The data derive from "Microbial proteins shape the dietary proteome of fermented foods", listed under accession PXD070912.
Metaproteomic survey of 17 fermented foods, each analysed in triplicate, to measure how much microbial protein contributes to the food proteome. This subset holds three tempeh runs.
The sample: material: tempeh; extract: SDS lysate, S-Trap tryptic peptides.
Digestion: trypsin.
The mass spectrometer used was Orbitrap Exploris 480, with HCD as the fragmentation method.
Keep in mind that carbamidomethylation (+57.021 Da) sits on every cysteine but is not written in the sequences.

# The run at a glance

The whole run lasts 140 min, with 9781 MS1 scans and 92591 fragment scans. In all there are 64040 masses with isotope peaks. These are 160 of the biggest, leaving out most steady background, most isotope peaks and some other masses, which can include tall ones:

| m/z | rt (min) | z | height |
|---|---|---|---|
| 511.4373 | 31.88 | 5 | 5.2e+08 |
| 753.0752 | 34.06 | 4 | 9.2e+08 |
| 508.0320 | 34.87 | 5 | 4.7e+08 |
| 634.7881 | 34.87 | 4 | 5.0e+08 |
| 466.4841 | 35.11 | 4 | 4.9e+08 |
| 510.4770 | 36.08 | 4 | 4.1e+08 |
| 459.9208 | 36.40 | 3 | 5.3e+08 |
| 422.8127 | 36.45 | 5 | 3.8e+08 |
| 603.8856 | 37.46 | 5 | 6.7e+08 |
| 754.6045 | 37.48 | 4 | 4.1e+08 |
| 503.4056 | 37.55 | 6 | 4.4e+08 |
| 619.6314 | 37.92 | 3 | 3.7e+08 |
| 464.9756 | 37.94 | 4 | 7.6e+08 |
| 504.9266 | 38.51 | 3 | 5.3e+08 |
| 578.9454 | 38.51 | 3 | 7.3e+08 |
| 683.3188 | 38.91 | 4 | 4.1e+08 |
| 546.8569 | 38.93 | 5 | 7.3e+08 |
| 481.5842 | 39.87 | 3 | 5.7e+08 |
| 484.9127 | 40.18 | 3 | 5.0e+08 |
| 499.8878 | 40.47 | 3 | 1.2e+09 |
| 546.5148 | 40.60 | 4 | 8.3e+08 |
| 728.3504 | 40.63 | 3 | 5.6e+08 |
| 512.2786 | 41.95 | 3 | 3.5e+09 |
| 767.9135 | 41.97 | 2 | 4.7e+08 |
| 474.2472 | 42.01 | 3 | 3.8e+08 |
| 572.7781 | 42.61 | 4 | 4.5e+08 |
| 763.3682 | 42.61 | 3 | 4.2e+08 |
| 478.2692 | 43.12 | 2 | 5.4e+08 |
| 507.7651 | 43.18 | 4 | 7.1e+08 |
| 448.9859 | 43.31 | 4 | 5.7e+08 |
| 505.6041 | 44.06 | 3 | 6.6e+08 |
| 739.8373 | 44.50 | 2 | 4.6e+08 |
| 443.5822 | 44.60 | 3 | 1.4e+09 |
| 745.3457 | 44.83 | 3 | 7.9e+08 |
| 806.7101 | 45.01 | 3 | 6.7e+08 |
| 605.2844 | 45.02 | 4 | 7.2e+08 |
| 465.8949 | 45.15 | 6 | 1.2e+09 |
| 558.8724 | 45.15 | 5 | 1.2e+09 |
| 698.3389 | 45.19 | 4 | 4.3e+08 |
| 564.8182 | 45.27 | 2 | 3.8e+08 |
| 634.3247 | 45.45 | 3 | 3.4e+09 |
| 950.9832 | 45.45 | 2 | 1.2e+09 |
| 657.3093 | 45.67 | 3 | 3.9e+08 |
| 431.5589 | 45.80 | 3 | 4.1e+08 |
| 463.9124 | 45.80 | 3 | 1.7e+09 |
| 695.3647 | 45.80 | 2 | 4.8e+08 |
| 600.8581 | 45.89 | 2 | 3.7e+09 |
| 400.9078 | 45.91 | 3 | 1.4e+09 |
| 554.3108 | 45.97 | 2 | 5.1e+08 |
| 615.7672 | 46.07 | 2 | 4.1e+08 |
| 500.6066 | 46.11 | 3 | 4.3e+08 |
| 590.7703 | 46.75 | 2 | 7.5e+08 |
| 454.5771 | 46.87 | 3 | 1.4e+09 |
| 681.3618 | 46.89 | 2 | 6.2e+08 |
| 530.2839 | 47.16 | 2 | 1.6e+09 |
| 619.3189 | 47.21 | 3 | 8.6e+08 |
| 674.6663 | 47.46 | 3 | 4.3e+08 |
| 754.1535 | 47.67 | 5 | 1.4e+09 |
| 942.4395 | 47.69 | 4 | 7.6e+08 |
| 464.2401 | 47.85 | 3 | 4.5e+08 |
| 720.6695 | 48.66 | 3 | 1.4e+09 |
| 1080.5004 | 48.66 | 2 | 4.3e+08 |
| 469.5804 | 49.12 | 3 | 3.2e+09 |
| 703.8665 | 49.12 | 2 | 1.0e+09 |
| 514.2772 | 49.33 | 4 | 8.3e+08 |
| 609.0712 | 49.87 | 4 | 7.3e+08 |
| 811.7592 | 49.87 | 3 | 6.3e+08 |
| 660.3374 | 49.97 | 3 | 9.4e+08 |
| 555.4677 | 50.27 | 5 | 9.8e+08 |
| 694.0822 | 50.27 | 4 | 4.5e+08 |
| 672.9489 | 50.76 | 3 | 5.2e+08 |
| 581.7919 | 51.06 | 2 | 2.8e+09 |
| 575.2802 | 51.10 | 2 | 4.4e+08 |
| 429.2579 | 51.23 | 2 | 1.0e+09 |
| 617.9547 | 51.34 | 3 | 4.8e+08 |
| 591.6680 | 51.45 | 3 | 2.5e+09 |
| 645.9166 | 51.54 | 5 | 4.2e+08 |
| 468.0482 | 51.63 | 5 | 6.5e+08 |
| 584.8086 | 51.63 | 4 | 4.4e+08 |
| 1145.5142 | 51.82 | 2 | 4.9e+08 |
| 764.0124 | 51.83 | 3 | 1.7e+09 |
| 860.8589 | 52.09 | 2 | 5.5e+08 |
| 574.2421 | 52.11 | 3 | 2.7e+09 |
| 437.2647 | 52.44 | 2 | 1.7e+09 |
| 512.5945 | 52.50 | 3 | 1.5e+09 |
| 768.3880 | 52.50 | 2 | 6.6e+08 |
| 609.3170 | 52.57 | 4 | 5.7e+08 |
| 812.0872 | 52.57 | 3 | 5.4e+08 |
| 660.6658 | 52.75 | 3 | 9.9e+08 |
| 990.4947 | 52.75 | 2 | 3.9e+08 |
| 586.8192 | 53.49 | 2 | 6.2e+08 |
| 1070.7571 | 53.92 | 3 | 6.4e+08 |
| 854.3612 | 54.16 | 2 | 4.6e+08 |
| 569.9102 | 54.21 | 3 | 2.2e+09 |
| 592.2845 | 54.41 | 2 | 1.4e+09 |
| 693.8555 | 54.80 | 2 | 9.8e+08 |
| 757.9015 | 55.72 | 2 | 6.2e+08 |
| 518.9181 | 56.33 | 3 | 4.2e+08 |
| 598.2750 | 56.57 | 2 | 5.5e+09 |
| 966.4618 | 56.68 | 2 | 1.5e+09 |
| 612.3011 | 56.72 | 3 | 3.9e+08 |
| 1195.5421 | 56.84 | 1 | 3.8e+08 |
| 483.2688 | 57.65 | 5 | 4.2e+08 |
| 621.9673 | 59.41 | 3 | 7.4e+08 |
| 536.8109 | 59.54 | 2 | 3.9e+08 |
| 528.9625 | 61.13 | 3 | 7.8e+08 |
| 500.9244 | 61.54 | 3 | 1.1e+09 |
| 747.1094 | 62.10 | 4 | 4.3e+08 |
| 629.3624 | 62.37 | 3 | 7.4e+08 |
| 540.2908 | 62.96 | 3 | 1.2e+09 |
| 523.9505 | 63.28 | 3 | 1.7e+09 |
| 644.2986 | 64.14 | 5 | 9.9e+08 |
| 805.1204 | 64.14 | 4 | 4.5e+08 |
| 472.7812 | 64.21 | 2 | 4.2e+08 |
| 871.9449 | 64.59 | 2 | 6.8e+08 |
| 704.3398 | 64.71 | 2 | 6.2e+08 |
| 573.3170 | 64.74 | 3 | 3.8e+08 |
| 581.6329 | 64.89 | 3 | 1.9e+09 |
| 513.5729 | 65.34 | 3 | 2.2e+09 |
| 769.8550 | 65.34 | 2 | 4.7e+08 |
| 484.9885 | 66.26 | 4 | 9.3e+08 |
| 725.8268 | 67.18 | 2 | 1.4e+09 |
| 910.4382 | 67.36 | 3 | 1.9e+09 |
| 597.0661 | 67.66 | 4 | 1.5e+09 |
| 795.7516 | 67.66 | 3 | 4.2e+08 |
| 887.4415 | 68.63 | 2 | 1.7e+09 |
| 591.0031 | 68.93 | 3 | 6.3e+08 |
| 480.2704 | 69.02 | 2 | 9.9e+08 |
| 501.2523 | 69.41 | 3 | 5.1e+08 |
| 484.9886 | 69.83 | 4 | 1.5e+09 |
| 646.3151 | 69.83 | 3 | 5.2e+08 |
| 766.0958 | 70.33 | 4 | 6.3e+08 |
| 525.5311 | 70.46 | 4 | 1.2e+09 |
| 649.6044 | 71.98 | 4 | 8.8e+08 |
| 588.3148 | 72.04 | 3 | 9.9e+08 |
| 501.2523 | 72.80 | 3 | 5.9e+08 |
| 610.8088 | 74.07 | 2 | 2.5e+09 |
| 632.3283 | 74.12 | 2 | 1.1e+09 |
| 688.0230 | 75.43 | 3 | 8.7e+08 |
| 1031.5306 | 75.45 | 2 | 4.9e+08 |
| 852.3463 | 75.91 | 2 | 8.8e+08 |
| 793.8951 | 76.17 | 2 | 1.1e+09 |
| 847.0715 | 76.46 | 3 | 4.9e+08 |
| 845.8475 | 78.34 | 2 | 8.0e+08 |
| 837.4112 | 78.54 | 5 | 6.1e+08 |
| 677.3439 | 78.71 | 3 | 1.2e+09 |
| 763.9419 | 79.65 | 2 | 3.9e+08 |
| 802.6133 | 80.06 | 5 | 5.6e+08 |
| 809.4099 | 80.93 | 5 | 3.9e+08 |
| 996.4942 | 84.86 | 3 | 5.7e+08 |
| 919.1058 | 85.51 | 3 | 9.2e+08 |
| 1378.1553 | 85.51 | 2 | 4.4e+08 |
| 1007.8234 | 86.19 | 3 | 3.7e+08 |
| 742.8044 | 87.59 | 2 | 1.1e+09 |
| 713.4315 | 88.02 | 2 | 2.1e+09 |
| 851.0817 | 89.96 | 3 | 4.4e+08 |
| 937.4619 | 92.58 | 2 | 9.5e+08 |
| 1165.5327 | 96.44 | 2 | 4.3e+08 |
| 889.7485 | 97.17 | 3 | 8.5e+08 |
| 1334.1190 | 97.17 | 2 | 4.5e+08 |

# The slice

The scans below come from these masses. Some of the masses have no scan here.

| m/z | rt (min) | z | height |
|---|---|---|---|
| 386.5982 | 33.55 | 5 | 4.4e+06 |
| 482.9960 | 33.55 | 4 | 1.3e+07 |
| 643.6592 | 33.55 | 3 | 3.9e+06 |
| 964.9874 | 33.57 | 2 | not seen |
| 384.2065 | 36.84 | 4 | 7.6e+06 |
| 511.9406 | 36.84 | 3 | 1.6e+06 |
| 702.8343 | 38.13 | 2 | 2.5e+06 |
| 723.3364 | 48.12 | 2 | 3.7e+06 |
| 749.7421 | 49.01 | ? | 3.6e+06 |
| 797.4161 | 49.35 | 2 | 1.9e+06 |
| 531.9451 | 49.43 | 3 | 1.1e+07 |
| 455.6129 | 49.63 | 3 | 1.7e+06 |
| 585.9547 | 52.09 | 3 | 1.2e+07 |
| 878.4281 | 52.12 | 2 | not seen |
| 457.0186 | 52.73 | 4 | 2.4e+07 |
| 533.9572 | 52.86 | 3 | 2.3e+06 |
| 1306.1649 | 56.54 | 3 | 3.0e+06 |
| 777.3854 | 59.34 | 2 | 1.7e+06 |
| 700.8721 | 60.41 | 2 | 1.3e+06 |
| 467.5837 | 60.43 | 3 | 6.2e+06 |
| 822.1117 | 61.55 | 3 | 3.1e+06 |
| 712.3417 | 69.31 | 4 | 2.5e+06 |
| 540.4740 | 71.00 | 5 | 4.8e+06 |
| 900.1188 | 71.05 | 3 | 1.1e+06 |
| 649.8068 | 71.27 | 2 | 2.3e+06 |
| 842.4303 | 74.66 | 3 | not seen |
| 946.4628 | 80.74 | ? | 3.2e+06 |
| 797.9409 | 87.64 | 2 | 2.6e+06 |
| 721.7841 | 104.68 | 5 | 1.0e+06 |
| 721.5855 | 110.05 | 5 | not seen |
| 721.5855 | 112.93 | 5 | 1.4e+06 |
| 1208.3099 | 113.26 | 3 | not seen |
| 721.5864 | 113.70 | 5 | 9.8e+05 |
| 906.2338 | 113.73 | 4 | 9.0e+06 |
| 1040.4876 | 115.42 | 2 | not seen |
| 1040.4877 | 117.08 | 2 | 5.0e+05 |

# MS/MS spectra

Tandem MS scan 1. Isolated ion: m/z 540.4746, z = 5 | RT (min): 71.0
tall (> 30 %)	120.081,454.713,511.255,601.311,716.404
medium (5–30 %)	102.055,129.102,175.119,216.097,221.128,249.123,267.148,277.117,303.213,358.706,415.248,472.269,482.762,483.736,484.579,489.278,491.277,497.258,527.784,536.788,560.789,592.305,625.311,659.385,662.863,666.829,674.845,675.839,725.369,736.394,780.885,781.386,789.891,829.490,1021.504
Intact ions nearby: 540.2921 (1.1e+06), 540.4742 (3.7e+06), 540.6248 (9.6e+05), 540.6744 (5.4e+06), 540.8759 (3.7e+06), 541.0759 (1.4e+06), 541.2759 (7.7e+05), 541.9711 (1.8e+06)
Peak assignments: y1 175.119, y2 303.213, y4 489.278, y6 659.385, y7 716.404, y7^2+ 358.706, y8 829.490, y8^2+ 415.248, y9^2+ 472.269, y10^2+ 536.788, y11^2+ 601.311, y12^2+ 674.845, y13^2+ 725.369, y14^2+ 789.891, b2 216.097, b4^2+ 221.128, b8^2+ 454.713, b9 1021.504, b9^2+ 511.255, b10^2+ 560.789, b11^2+ 625.311, b12^2+ 675.839, y10-H2O^2+ 527.784, y11-H2O^2+ 592.305, y14-H2O^2+ 780.885, b12-H2O^2+ 666.829, internal TF 249.123, internal FE 277.117, imm E 102.055, imm F 120.081, y14-H2O^2+ isotope 781.386
Interpretation: TNKPHESNIVETFEENLGGIGEKR [99%]

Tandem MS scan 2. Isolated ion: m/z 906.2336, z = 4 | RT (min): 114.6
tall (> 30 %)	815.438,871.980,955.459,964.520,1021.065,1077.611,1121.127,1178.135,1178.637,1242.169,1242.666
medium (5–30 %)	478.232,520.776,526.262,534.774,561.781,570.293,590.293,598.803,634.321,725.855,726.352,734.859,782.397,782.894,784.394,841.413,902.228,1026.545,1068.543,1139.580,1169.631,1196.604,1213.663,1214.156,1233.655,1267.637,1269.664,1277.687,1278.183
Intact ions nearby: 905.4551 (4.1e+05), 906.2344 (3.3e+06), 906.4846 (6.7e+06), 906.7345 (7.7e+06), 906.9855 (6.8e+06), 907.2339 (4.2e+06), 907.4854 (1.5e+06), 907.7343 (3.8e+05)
Peak assignments: y13^2+ 815.438, y14^2+ 871.980, y16^2+ 964.520, y17^2+ 1021.065, y18^2+ 1077.611, y19^2+ 1121.127, y20^2+ 1178.135, y21^2+ 1213.663, y22^2+ 1242.169, y23^2+ 1277.687, b7 784.394, b8 841.413, b9 955.459, b9^2+ 478.232, b10 1068.543, b10^2+ 534.774, b11 1139.580, b11^2+ 570.293, b12 1196.604, b12^2+ 598.803, b13 1267.637, b13^2+ 634.321, b15^2+ 734.859, y20-NH3^2+ 1169.631, y22-NH3^2+ 1233.655, b10-NH3^2+ 526.262, b11-NH3^2+ 561.781, b12-NH3^2+ 590.293, b15-H2O^2+ 725.855, b15-NH3^2+ 726.352, b16-H2O^2+ 782.397, b16-NH3^2+ 782.894, y20^2+ isotope 1178.637, y21^2+ isotope 1214.156, y22^2+ isotope 1242.666, y23^2+ isotope 1278.183
Interpretation: TNDRPSIGNLAGANSLLNALPEEVIQQTFNLRR [90%]

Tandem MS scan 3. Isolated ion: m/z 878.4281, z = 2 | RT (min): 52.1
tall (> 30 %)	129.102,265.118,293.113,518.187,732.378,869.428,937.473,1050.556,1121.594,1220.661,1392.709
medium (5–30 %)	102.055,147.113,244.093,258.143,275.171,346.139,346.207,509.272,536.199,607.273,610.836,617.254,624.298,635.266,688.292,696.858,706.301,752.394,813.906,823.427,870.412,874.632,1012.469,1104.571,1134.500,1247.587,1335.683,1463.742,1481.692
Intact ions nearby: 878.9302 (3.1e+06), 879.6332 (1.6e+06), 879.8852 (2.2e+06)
Peak assignments: y1 147.113, y2 275.171, y3 346.207, y4 509.272, y5 624.298, y6 752.394, y7 823.427, y8 937.473, y9 1050.556, y10 1121.594, y11 1220.661, y11^2+ 610.836, y12 1335.683, y13 1392.709, y13^2+ 696.858, y14 1463.742, y14^2+ 732.378, y15^2+ 813.906, b2 293.113, b5 536.199, b6 635.266, b7 706.301, b12 1247.587, b14 1481.692, y1-H2O 129.102, y2-NH3 258.143, y5-NH3 607.273, y10-NH3 1104.571, b3-H2O 346.139, b5-H2O 518.187, b6-H2O 617.254, b7-H2O 688.292, a1 102.055, a2 265.118, precursor-H2O^2+ 869.428, internal AGD 244.093
Interpretation: EYAGDVALNAKDYAQK [99%]

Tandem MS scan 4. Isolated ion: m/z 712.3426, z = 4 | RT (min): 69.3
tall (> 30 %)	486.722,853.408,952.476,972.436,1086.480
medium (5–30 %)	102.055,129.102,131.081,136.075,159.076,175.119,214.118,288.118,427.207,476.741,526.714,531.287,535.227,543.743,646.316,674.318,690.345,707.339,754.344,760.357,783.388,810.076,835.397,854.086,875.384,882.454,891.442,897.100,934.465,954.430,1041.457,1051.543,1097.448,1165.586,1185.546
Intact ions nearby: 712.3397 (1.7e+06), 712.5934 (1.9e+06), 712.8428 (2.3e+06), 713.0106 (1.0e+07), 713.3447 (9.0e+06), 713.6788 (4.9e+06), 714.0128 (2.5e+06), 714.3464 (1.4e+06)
Peak assignments: y1 175.119, y7 783.388, y8 882.454, y23^3+ 810.076, b2 159.076, b3 288.118, a2 131.081, imm E 102.055, imm Y 136.075
Interpretation: SAEMGGDYAAIKEGNNDLKVPGWNGPR [60%]
Likely also present: VPAGTTYYVVNPDNDENLR, 3+, precursor 713.01. Ions: y4 531.287, y5 646.316, b7 690.345, y6 760.357, b8 853.408, y7 875.384, b9 952.476, y8 972.436, b10 1051.543, y9 1086.480, b11 1165.586, y10 1185.546

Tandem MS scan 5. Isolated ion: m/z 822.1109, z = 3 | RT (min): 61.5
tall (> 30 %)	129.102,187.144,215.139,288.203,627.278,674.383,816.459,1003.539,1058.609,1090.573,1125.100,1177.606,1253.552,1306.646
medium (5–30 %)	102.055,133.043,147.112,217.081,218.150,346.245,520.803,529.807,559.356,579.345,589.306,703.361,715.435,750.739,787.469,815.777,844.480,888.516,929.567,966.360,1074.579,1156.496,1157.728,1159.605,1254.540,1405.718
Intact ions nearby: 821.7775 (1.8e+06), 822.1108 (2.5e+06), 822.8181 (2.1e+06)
Peak assignments: y1 147.112, y2 218.150, y3 346.245, y5 559.356, y6 674.383, y7 787.469, y8 888.516, y9 1003.539, y10 1090.573, y11 1177.606, y11^2+ 589.306, y12 1306.646, y13 1405.718, y13^2+ 703.361, y20^2+ 1074.579, y21^2+ 1125.100, b2 215.139, b7 715.435, b9 929.567, b10 1058.609, b10^2+ 529.807, b11^2+ 579.345, y1-H2O 129.102, y11-H2O 1159.605, b10-H2O^2+ 520.803, a2 187.144, precursor-H2O^3+ 815.777, internal ES 217.081, imm E 102.055
Interpretation: TLTGKTITLEVESSDTIDNVKAK via the M+1 peak [99%]

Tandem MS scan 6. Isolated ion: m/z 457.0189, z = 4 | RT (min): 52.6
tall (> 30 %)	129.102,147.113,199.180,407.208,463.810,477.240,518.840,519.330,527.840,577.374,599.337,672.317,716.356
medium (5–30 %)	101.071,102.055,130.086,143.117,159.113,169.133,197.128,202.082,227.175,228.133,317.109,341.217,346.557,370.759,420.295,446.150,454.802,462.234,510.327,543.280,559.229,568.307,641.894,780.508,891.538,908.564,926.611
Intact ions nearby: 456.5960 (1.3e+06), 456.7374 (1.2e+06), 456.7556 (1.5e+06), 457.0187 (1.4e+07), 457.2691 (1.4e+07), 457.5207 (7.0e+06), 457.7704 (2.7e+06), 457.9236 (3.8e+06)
Peak assignments: y1 147.113, y6^2+ 370.759, y7^2+ 420.295, y8 926.611, y8^2+ 463.810, y9^2+ 527.840, y10^2+ 577.374, y11^2+ 641.894, b2 227.175, b3 341.217, b5 543.280, b6 672.317, y1-H2O 129.102, y1-NH3 130.086, y8-H2O^2+ 454.802, y9-NH3^2+ 519.330, a2 199.180, internal NS 202.082, internal IN 228.133, internal NSD 317.109, internal NSDE 446.150, imm Q 101.071, imm E 102.055
Interpretation: IINSDEVQSVVRPIKK [99%]

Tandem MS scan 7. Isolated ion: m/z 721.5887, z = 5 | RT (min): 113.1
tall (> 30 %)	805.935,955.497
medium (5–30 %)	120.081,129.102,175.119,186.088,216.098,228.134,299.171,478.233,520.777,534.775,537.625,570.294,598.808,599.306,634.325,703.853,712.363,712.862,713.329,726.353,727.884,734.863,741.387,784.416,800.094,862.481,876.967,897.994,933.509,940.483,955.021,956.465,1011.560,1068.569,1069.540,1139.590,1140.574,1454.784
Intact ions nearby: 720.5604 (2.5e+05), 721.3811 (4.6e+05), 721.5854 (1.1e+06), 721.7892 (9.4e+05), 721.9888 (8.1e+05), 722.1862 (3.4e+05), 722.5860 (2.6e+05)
Peak assignments: y1 175.119, b2 216.098, b9^2+ 478.233, b10^2+ 534.775, b11 1139.590, b11^2+ 570.294, b12^2+ 598.808, b13^2+ 634.325, b15^2+ 734.863, b19^2+ 940.483, b15-NH3^2+ 726.353, internal NLA 299.171, imm F 120.081, b12^2+ isotope 599.306
Interpretation: TNDRPSIGNLAGANSLLNALPEEVIQQT[Dehydrated]FNLRR [20%]; or TNDRPSIGNLAGANSLLNALPEE[Dehydrated]VIQQTFNLRR [10%]; or TNDRPSIGNLAGANSLLNALPE[Dehydrated]EVIQQTFNLRR [10%]
The site of the modification is ambiguous.

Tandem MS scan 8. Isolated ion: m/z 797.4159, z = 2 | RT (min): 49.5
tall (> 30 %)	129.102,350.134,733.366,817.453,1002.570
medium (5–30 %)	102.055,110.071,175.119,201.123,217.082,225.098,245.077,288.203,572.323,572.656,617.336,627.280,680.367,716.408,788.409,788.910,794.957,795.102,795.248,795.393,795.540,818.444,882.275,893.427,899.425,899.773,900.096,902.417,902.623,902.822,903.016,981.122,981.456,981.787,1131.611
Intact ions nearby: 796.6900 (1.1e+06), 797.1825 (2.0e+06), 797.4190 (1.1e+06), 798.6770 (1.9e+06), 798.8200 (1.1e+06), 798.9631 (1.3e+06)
Peak assignments: y1 175.119, y7 617.336, y8 716.408, y9 817.453, y11 1002.570, y12 1131.611, y14^2+ 680.367, b3 350.134, precursor-H2O^2+ 788.409, precursor-NH3^2+ 788.910, imm E 102.055
Interpretation: AYDLEGKTVGTVGAGR [99%]

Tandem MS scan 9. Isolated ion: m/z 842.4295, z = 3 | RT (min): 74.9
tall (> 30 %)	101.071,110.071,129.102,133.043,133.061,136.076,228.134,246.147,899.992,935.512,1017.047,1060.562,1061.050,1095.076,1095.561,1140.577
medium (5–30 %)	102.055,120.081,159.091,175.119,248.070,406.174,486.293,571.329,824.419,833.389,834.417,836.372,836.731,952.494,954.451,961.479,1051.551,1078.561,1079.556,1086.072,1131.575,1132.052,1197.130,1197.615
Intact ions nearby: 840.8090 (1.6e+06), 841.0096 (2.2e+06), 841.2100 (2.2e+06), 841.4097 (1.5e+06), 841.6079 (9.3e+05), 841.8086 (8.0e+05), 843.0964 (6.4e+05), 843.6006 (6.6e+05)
Peak assignments: y1 133.061, y2 246.147, y3 406.174, b2^2+ 129.102, b10^2+ 571.329, b16^2+ 899.992, b17^2+ 935.512, b18^2+ 1017.047, b19^2+ 1060.562, b20^2+ 1140.577, b21^2+ 1197.130, y2-H2O 228.134, b19-H2O^2+ 1051.551, b20-H2O^2+ 1131.575, b20-NH3^2+ 1132.052, internal SC 248.070, imm E 102.055, imm C(cam) 133.043, imm Y 136.076
Interpretation: KKLDLTAEELSEEKALAYSCLN [90%]

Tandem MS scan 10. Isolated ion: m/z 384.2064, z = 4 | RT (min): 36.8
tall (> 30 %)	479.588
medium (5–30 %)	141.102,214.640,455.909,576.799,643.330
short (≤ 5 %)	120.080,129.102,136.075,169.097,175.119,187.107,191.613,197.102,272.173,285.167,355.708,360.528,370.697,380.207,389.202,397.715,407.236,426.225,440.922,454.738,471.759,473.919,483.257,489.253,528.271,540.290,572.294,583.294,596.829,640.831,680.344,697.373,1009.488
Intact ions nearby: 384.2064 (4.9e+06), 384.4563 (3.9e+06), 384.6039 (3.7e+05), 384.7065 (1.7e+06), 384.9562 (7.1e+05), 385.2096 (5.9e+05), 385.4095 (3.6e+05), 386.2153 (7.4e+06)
Peak assignments: y1 175.119, y2 272.173, y3^2+ 214.640, y6 697.373, y7^2+ 397.715, y8^2+ 426.225, y9^2+ 454.738, y10^2+ 528.271, y11^2+ 576.799, y13^3+ 455.909, y14^3+ 479.588, b2 169.097, b4^2+ 191.613, b8^2+ 370.697, b14^2+ 680.344, y5-NH3 583.294, y7-NH3^2+ 389.202, a2 141.102, internal AGR 285.167, imm F 120.080
Interpretation: PAGRPFGGPPGDRPR [99%]

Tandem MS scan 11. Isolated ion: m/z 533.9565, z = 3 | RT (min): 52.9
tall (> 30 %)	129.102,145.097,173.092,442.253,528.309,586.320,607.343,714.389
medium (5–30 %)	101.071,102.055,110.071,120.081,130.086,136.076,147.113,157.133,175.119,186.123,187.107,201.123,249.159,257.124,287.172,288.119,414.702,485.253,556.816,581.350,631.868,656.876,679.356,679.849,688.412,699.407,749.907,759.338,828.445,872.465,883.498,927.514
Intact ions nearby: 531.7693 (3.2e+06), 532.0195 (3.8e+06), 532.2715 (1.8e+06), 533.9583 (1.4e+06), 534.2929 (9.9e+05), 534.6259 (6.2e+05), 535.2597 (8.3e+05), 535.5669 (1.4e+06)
Peak assignments: y1 147.113, y5 586.320, y6 699.407, y7 828.445, y8 927.514, y9^2+ 528.309, y10^2+ 556.816, y11^2+ 607.343, y12^2+ 656.876, y13^2+ 714.389, y14^2+ 749.907, b2 173.092, b3 288.119, y1-H2O 129.102, y1-NH3 130.086, a2 145.097, internal GK 186.123, internal VT 201.123, internal TGK 287.172, imm E 102.055
Interpretation: TADVTGKVELPENVK [99%]

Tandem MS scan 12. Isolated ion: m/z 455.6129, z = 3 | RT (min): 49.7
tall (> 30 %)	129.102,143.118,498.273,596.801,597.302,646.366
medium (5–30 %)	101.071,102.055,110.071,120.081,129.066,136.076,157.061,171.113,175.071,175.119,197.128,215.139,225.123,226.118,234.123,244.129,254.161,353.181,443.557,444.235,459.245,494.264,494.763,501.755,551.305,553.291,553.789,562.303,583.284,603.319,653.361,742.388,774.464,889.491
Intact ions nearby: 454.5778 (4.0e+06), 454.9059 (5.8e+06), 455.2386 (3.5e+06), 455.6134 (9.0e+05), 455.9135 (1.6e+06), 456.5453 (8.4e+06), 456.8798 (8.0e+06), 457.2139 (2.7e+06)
Peak assignments: y1 175.119, y5 653.361, b2^2+ 129.102, imm Y 136.076
Interpretation: KKGTIALTTYLR [90%]

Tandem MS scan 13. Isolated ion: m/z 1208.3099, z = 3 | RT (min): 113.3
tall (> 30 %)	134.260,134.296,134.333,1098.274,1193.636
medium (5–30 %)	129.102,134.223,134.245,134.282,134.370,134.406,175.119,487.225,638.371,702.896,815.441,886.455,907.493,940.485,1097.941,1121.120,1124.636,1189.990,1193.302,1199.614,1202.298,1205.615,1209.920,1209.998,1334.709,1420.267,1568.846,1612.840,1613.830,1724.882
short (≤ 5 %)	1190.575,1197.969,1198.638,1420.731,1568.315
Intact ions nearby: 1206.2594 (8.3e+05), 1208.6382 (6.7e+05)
Peak assignments: y1 175.119, y13^2+ 815.441, y15^2+ 907.493, y19^2+ 1121.120, y30^3+ 1097.941, b4 487.225, b19^2+ 940.485, y13-NH3 1612.840, precursor-NH3^3+ 1202.298, y30^3+ isotope 1098.274, y13-NH3 isotope 1613.830
Interpretation: TNDRPSIGNLAGANSLLNALPEEVIQQTFNLRR via the M+1 peak [45%]; or TNDRPSIGNLAGAN[Deamidated]SLLNALPEEVIQQTFNLRR [5%]
The 1 Da shift has two readings: isotope or deamidation.

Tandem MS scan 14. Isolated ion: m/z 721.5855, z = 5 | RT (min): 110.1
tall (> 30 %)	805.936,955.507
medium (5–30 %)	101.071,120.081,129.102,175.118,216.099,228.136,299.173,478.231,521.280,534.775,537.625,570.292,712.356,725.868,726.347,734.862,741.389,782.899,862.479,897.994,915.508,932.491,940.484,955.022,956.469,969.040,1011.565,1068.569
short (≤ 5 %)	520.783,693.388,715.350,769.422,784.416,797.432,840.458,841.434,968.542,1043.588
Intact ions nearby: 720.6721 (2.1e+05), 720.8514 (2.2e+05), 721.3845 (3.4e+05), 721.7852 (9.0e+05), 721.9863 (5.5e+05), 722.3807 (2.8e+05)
Peak assignments: y1 175.118, y11^2+ 693.388, y16^2+ 955.507, b2 216.099, b9^2+ 478.231, b10^2+ 534.775, b11^2+ 570.292, b15^2+ 734.862, b19^2+ 940.484, y13-H2O^2+ 797.432, b15-H2O^2+ 725.868, b15-NH3^2+ 726.347, b16-NH3^2+ 782.899, internal NLA 299.173, imm Q 101.071, imm F 120.081
Interpretation: TNDRPSIGNLAGANSLLNALPEEVIQQT[Dehydrated]FNLRR [25%]; or TNDRPSIGNLAGANSLLNALPEE[Dehydrated]VIQQTFNLRR [10%]
The site of the modification is ambiguous.

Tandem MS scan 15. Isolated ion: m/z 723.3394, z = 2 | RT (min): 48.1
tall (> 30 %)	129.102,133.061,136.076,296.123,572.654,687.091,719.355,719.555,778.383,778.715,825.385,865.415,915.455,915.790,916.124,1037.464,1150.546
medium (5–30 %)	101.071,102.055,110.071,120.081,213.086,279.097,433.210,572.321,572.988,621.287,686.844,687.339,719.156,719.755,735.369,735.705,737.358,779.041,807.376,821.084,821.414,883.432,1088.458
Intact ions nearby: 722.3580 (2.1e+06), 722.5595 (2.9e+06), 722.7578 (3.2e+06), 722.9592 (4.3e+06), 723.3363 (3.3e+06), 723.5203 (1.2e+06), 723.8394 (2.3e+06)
Peak assignments: y1 133.061, y2 296.123, y5 621.287, b8 825.385, b10 1037.464, b11 1150.546, y2-NH3 279.097, b8-H2O 807.376, imm Q 101.071, imm H 110.071, imm Y 136.076
Interpretation: HNIGQTSSPDIYN [80%]

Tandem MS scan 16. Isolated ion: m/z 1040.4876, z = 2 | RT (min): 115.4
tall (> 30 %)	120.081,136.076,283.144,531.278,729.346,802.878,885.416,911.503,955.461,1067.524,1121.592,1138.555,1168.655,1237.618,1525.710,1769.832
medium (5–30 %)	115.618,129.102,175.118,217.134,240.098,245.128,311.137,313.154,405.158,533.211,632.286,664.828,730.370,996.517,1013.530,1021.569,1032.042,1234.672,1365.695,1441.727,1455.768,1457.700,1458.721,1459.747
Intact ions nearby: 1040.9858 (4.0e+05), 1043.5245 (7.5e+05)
Peak assignments: y2 313.154, y9 1067.524, y10 1138.555, y11 1237.618, y12 1365.695, y15 1769.832, y15^2+ 885.416, b2 311.137, b13 1525.710, a2 283.144, internal PFC 405.158, internal PFCQV 632.286, imm F 120.081, imm Y 136.076
Interpretation: YFPFCQVASRDGPLEFF [90%]

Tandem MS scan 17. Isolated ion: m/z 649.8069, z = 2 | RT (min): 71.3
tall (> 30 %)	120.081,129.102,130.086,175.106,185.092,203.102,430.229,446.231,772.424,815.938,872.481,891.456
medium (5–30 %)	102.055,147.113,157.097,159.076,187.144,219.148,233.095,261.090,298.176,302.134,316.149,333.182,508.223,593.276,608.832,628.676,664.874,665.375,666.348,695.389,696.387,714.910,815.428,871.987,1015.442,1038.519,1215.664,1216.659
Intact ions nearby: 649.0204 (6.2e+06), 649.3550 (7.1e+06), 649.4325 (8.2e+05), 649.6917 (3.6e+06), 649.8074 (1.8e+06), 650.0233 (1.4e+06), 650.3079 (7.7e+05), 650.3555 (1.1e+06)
Peak assignments: y1 147.113, y6 666.348, y8 891.456, y8^2+ 446.231, y9 1038.519, b2 261.090, y1-H2O 129.102, y1-NH3 130.086, a1 102.055, a2 233.095, internal ESV 316.149, imm F 120.081
Interpretation: EMFPQGFESVK [80%]

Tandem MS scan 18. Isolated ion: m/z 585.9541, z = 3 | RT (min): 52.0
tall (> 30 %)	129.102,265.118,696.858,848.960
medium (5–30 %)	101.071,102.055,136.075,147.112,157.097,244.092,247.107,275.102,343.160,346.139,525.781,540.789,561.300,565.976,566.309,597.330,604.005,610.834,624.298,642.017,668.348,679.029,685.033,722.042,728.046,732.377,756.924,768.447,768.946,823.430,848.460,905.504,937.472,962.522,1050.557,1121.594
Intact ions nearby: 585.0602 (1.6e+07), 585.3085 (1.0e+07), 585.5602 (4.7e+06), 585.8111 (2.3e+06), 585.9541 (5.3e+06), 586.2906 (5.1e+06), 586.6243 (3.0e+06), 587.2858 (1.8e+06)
The same neutral mass as scan 3, in a different charge state and at about the same time. The peaks in common include that scan's y5, y7, y8, y9, y10, y11^2+, y13^2+ and y14^2+.
Peak assignments: y1 147.112, y5 624.298, y7 823.430, y8 937.472, y9 1050.557, y9^2+ 525.781, y10 1121.594, y10^2+ 561.300, y11^2+ 610.834, y12^2+ 668.348, y13^2+ 696.858, y14^2+ 732.377, y1-H2O 129.102, b2-H2O 275.102, b3-H2O 346.139, a1 102.055, a2 265.118, internal AGD 244.092, internal AGDV 343.160, imm Q 101.071, imm Y 136.075
Interpretation: EYAGDVALNAKDYAQK [99%]

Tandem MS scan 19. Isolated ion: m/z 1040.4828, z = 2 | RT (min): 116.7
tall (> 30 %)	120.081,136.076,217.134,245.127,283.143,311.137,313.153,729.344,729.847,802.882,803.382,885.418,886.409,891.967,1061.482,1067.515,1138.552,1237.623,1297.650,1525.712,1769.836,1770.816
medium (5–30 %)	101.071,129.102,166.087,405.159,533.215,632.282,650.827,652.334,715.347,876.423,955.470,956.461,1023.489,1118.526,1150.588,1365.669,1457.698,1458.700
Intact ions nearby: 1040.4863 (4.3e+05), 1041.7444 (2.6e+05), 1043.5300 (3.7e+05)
The same precursor as scan 16. Shared peaks include scan 16's b13, y2, y9, y10, y11, y12, y15 and y15^2+.
Peak assignments: y1 166.087, y2 313.153, y5 652.334, y9 1067.515, y10 1138.552, y11 1237.623, y12 1365.669, y15 1769.836, y15^2+ 885.418, b2 311.137, b13 1525.712, y15-H2O^2+ 876.423, a2 283.143, internal FP-CO 217.134, internal FP 245.127, internal PFC 405.159, internal PFCQ 533.215, internal PFCQV 632.282, imm Q 101.071, imm F 120.081, imm Y 136.076
Interpretation: YFPFCQVASRDGPLEFF [99%]

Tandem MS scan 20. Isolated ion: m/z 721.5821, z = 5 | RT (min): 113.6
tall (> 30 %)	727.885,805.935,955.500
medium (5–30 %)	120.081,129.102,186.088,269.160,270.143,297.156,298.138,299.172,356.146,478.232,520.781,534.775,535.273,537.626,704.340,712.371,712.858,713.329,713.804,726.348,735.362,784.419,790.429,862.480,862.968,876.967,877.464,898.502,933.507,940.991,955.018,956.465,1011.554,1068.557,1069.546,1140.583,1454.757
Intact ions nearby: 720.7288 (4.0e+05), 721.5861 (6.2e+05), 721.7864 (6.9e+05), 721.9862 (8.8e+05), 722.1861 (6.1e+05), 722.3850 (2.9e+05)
Peak assignments: y14^2+ 862.968, y15^2+ 898.502, y16^2+ 955.500, b9^2+ 478.232, b10 1068.557, b10^2+ 534.775, b15-NH3^2+ 726.348, imm F 120.081, b10^2+ isotope 535.273
Interpretation: TNDRPSIGNLAGANSLLNALPEEVIQQT[Dehydrated]FNLRR [20%]; or TNDRPSIGNLAGANSLLNALPE[Dehydrated]EVIQQTFNLRR [10%]; or TNDRPSIGNLAGANSLLNALPEE[Dehydrated]VIQQTFNLRR [10%]
The site of the modification is ambiguous.

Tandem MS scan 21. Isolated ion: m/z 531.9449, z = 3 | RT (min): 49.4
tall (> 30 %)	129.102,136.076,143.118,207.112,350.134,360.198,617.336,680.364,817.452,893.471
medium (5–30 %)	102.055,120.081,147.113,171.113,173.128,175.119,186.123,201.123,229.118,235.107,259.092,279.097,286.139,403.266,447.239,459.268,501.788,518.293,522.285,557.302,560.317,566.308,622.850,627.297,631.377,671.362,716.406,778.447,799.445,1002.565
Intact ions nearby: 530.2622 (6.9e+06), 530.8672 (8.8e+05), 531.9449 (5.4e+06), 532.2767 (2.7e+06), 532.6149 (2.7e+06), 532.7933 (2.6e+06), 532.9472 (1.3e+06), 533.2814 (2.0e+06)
The same neutral mass as scan 8, in a different charge state and at about the same time. Shared peaks include that scan's b3, y1, y7, y8, y9, y11 and y14^2+.
Peak assignments: y1 175.119, y4 360.198, y5 459.268, y6 560.317, y7 617.336, y8 716.406, y9 817.452, y11 1002.565, y11^2+ 501.788, y12^2+ 566.308, y13^2+ 622.850, y14^2+ 680.364, b2 235.107, b3 350.134, y9-H2O 799.445, y12-H2O^2+ 557.302, y14-H2O^2+ 671.362, a2 207.112, internal TV-CO 173.128, internal GK 186.123, internal TV 201.123, internal DL 229.118, internal YD 279.097, imm E 102.055, imm Y 136.076
Interpretation: AYDLEGKTVGTVGAGR [99%]

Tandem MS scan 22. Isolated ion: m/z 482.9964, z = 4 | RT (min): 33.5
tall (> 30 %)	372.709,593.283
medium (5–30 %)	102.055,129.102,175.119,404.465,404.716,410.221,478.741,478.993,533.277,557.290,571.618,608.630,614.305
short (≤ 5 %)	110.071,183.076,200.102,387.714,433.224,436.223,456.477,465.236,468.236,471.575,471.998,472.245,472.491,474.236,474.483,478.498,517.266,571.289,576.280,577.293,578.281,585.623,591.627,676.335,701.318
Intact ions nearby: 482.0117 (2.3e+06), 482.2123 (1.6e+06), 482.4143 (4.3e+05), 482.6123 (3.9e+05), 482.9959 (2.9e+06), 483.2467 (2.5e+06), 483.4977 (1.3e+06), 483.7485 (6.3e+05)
Peak assignments: y1 175.119, y5 517.266, y7^2+ 372.709, y12^3+ 410.221, y15^4+ 404.465, y16^3+ 577.293, y16^4+ 433.224, y17^4+ 465.236, b2 200.102, b6 701.318, b11^2+ 593.283, b13^3+ 471.575, b17^3+ 585.623, b2-NH3 183.076, precursor-H2O^4+ 478.498, precursor-NH3^4+ 478.741, imm E 102.055, y15^4+ isotope 404.716, precursor-NH3^4+ isotope 478.993
Interpretation: AQDTREAAARDAREAAAR [90%]

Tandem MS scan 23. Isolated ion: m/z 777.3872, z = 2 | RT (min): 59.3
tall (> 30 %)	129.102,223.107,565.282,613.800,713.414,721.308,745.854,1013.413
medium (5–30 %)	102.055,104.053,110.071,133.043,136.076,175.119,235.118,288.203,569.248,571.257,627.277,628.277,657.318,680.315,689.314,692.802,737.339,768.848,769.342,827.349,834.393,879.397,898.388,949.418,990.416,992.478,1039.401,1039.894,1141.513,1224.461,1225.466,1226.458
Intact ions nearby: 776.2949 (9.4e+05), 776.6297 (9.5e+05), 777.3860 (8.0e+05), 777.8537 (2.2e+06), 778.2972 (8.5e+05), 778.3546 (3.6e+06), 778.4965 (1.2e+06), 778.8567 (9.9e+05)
Peak assignments: y1 175.119, y8 879.397, y9 992.478, y11^2+ 613.800, imm E 102.055, imm H 110.071
Interpretation: VLDPHIEEQFGGGR [90%]
Likely also present: IGENKDAM[Oxidation]DGWFR, 2+, precursor 777.85. Ions: b6 657.318, y5 680.315, y6 827.349, y7 898.388, b9 990.416, y8 1013.413, y9 1141.513

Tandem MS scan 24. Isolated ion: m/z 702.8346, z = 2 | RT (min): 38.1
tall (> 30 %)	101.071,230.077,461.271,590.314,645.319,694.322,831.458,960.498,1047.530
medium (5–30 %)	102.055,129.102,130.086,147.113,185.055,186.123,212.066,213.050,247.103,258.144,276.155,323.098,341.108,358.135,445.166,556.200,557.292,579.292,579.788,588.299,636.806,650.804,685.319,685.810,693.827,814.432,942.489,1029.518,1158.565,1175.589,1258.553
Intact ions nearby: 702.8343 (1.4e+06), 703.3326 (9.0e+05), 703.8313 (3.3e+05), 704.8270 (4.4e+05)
Peak assignments: y1 147.113, y2 276.155, y4 461.271, y5 590.314, y7 831.458, y8 960.498, y9 1047.530, y10 1175.589, y10^2+ 588.299, y11^2+ 645.319, b2 230.077, b3 358.135, b4 445.166, b11 1258.553, y1-H2O 129.102, y1-NH3 130.086, y2-H2O 258.144, y7-NH3 814.432, y8-H2O 942.489, y9-H2O 1029.518, y10-NH3 1158.565, y10-H2O^2+ 579.292, y10-NH3^2+ 579.788, y11-NH3^2+ 636.806, b2-H2O 212.066, b2-NH3 213.050, b3-NH3 341.108, b5-H2O 556.200, precursor-H2O^2+ 693.827, precursor-NH3^2+ 694.322, internal GK 186.123, imm Q 101.071, imm E 102.055
Interpretation: DNQSEQLEGKEK [99%]

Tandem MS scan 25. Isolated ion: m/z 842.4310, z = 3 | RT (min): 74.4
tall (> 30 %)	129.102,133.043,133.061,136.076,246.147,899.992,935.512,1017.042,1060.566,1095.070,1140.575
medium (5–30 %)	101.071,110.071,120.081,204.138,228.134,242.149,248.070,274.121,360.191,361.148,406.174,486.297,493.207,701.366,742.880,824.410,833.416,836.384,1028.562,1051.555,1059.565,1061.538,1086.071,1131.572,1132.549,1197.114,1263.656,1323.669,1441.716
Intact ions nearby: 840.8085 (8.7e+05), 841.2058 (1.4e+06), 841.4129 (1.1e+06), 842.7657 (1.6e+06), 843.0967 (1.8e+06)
Same precursor as scan 9 and at about the same time. Recurring here: that scan's b17^2+, b18^2+, b19^2+, b20^2+, b21^2+, y1, y2 and y3.
Peak assignments: y1 133.061, y2 246.147, y3 406.174, y4 493.207, b2^2+ 129.102, b9 1028.562, b16^2+ 899.992, b17^2+ 935.512, b18^2+ 1017.042, b19^2+ 1060.566, b20^2+ 1140.575, b21^2+ 1197.114, y2-H2O 228.134, b19-H2O^2+ 1051.555, b20-H2O^2+ 1131.572, internal SC 248.070, internal CL 274.121, imm C(cam) 133.043, imm Y 136.076
Interpretation: KKLDLTAEELSEEKALAYSCLN [90%]

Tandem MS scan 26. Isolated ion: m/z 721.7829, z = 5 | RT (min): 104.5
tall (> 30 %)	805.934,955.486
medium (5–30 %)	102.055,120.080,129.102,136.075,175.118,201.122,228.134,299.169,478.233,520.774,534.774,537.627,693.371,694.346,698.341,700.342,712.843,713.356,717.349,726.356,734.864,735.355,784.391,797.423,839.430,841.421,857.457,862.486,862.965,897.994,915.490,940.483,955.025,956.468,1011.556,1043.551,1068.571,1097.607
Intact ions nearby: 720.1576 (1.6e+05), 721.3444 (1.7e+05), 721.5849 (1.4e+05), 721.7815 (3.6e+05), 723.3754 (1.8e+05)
Peak assignments: none
Interpretation: no peptide assigned

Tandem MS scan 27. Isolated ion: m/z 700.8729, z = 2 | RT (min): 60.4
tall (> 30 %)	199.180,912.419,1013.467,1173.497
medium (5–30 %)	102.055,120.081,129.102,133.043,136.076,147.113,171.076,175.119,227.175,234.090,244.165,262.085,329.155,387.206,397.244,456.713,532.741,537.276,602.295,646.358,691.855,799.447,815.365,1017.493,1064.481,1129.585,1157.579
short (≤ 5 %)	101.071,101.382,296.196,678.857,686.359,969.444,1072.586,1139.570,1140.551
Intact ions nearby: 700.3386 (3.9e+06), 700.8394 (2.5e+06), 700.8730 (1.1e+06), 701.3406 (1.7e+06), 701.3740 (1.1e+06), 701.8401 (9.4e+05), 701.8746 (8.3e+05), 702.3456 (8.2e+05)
Peak assignments: y1 147.113, y2 244.165, y5 602.295, y9 1072.586, b3 329.155, b6 686.359, b7 799.447, b10 1157.579, y1-H2O 129.102, b10-H2O 1139.570, b10-NH3 1140.551, a10 1129.585, precursor-H2O^2+ 691.855, imm F 120.081, imm C(cam) 133.043
Interpretation: GRDPLFLPCTPK [90%]

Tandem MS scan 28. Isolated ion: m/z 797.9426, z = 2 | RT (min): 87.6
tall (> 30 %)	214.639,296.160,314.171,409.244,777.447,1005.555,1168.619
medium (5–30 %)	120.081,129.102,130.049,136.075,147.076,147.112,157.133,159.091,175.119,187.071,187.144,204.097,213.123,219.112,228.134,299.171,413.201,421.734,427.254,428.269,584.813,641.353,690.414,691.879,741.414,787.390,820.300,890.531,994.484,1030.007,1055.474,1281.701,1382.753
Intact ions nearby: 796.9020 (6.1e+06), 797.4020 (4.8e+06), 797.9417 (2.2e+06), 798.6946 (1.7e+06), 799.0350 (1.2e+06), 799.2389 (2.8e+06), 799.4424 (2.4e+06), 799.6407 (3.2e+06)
Peak assignments: y1 147.112, y7 690.414, y8 777.447, y9 890.531, y10 1005.555, y11 1168.619, y11^2+ 584.813, y12 1281.701, y12^2+ 641.353, y13 1382.753, y13^2+ 691.879, y14^2+ 741.414, b2 213.123, b3 314.171, b4 427.254, y1-H2O 129.102, b3-H2O 296.160, b4-H2O 409.244, imm Y 136.075
Interpretation: [Acetyl]-AVTLYDLSSASGLKK [90%]

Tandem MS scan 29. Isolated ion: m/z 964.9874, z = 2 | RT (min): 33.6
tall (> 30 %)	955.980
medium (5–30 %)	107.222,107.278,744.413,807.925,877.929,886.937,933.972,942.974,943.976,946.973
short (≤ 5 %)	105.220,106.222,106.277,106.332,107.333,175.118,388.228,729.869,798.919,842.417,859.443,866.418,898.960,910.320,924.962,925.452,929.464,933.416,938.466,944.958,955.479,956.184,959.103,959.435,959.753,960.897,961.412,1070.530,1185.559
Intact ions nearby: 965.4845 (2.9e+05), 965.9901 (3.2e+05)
Peak assignments: y1 175.118, y4 388.228, y7 744.413, y8 859.443, y15^2+ 807.925, y17^2+ 929.464, b10 1070.530, b11 1185.559, b16^2+ 842.417, b17^2+ 877.929, y15-H2O^2+ 798.919, precursor-H2O^2+ 955.980
Interpretation: AQDTREAAARDAREAAAR [90%]

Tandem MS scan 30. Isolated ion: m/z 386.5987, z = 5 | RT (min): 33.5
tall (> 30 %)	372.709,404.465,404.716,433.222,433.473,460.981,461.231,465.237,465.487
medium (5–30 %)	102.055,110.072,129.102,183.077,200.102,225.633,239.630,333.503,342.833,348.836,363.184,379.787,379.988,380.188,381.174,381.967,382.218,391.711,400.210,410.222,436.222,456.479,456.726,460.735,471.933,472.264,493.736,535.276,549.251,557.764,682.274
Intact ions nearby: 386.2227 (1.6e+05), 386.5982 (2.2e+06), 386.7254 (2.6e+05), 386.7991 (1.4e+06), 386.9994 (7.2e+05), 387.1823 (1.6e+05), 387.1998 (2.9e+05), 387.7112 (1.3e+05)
Same neutral mass as scan 22, in a different charge state and at about the same time. The peaks in common include scan 22's b2, y7^2+ and y12^3+.
Peak assignments: y7^2+ 372.709, y12^3+ 410.222, b2 200.102, y10-NH3^2+ 535.276, b2-NH3 183.077, imm E 102.055
Interpretation: AQDTREAAARDAREAAAR [60%]

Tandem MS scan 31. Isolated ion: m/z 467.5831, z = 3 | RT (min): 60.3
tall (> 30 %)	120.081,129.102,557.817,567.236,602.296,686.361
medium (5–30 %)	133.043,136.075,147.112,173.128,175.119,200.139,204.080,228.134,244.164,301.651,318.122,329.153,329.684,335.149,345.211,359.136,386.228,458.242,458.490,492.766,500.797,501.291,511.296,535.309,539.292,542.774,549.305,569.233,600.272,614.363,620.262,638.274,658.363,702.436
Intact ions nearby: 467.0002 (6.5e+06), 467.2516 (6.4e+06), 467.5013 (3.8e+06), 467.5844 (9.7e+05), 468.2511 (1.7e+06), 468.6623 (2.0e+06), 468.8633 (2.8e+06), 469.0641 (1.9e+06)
The same neutral mass as scan 27, in a different charge state and at about the same time. The peaks in common include that scan's b3, b6, y1, y2 and y5.
Peak assignments: y1 147.112, y2 244.164, y3 345.211, y5 602.296, y5^2+ 301.651, b3 329.153, b5 539.292, b6 686.361, y1-H2O 129.102, a5 511.296, a6 658.363, internal PCT 359.136, imm F 120.081, imm C(cam) 133.043
Interpretation: GRDPLFLPCTPK [99%]

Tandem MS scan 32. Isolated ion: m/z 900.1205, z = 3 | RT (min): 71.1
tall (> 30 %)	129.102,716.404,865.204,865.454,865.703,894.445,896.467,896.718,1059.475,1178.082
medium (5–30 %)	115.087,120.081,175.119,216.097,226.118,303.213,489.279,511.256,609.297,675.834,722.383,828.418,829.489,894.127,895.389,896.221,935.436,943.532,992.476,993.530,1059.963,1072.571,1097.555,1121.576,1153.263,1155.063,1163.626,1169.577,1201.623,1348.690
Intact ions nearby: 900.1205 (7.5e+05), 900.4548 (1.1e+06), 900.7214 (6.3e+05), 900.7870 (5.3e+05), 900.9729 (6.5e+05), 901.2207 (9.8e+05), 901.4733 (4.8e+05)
Same neutral mass as scan 1, at another charge and at about the same time. Shared peaks include that scan's b2, b9^2+, b12^2+, y1, y2, y4, y7 and y8.
Peak assignments: y1 175.119, y2 303.213, y4 489.279, y7 716.404, y8 829.489, y9 943.532, y10 1072.571, y11 1201.623, y12 1348.690, y21^2+ 1178.082, y22^3+ 828.418, b2 216.097, b9^2+ 511.256, b12^2+ 675.834, b16^2+ 935.436, y21-NH3^2+ 1169.577, precursor-NH3^3+ 894.445, imm F 120.081
Interpretation: TNKPHESNIVETFEENLGGIGEKR [99%]

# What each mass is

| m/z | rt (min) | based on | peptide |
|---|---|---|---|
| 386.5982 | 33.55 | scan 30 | AQDTREAAARDAREAAAR (uncertain) |
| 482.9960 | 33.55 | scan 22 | AQDTREAAARDAREAAAR |
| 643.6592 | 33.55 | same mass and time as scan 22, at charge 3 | AQDTREAAARDAREAAAR |
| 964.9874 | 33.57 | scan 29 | AQDTREAAARDAREAAAR |
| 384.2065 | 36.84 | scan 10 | PAGRPFGGPPGDRPR |
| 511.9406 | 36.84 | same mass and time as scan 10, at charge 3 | PAGRPFGGPPGDRPR |
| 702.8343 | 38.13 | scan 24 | DNQSEQLEGKEK |
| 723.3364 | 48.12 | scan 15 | HNIGQTSSPDIYN (uncertain) |
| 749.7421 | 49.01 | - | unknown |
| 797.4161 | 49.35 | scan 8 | AYDLEGKTVGTVGAGR |
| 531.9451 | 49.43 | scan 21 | AYDLEGKTVGTVGAGR |
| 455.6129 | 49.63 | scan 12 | KKGTIALTTYLR |
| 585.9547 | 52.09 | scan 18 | EYAGDVALNAKDYAQK |
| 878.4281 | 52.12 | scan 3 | EYAGDVALNAKDYAQK |
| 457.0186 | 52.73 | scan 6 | IINSDEVQSVVRPIKK |
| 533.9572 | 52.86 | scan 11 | TADVTGKVELPENVK |
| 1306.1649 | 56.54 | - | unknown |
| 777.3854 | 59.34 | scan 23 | VLDPHIEEQFGGGR |
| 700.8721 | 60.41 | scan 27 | GRDPLFLPCTPK |
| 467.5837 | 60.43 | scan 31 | GRDPLFLPCTPK |
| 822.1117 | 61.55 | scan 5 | TLTGKTITLEVESSDTIDNVKAK via the M+1 peak |
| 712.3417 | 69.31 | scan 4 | SAEMGGDYAAIKEGNNDLKVPGWNGPR (uncertain) |
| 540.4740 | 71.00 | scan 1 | TNKPHESNIVETFEENLGGIGEKR |
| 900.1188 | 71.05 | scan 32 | TNKPHESNIVETFEENLGGIGEKR |
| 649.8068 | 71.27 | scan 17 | EMFPQGFESVK (uncertain) |
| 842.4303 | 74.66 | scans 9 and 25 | KKLDLTAEELSEEKALAYSCLN |
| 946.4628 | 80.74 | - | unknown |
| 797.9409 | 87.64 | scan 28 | [Acetyl]-AVTLYDLSSASGLKK |
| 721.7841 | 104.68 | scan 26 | unknown |
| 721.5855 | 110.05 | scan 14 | TNDRPSIGNLAGANSLLNALPEEVIQQT[Dehydrated]FNLRR (only a guess) |
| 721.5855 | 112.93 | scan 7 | TNDRPSIGNLAGANSLLNALPEEVIQQT[Dehydrated]FNLRR (only a guess) |
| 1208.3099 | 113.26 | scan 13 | TNDRPSIGNLAGANSLLNALPEEVIQQTFNLRR via the M+1 peak (only a guess) |
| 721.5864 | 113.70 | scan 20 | TNDRPSIGNLAGANSLLNALPEEVIQQT[Dehydrated]FNLRR (only a guess) |
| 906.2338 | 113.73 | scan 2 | TNDRPSIGNLAGANSLLNALPEEVIQQTFNLRR |
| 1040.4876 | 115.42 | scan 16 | YFPFCQVASRDGPLEFF |
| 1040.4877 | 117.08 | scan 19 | YFPFCQVASRDGPLEFF |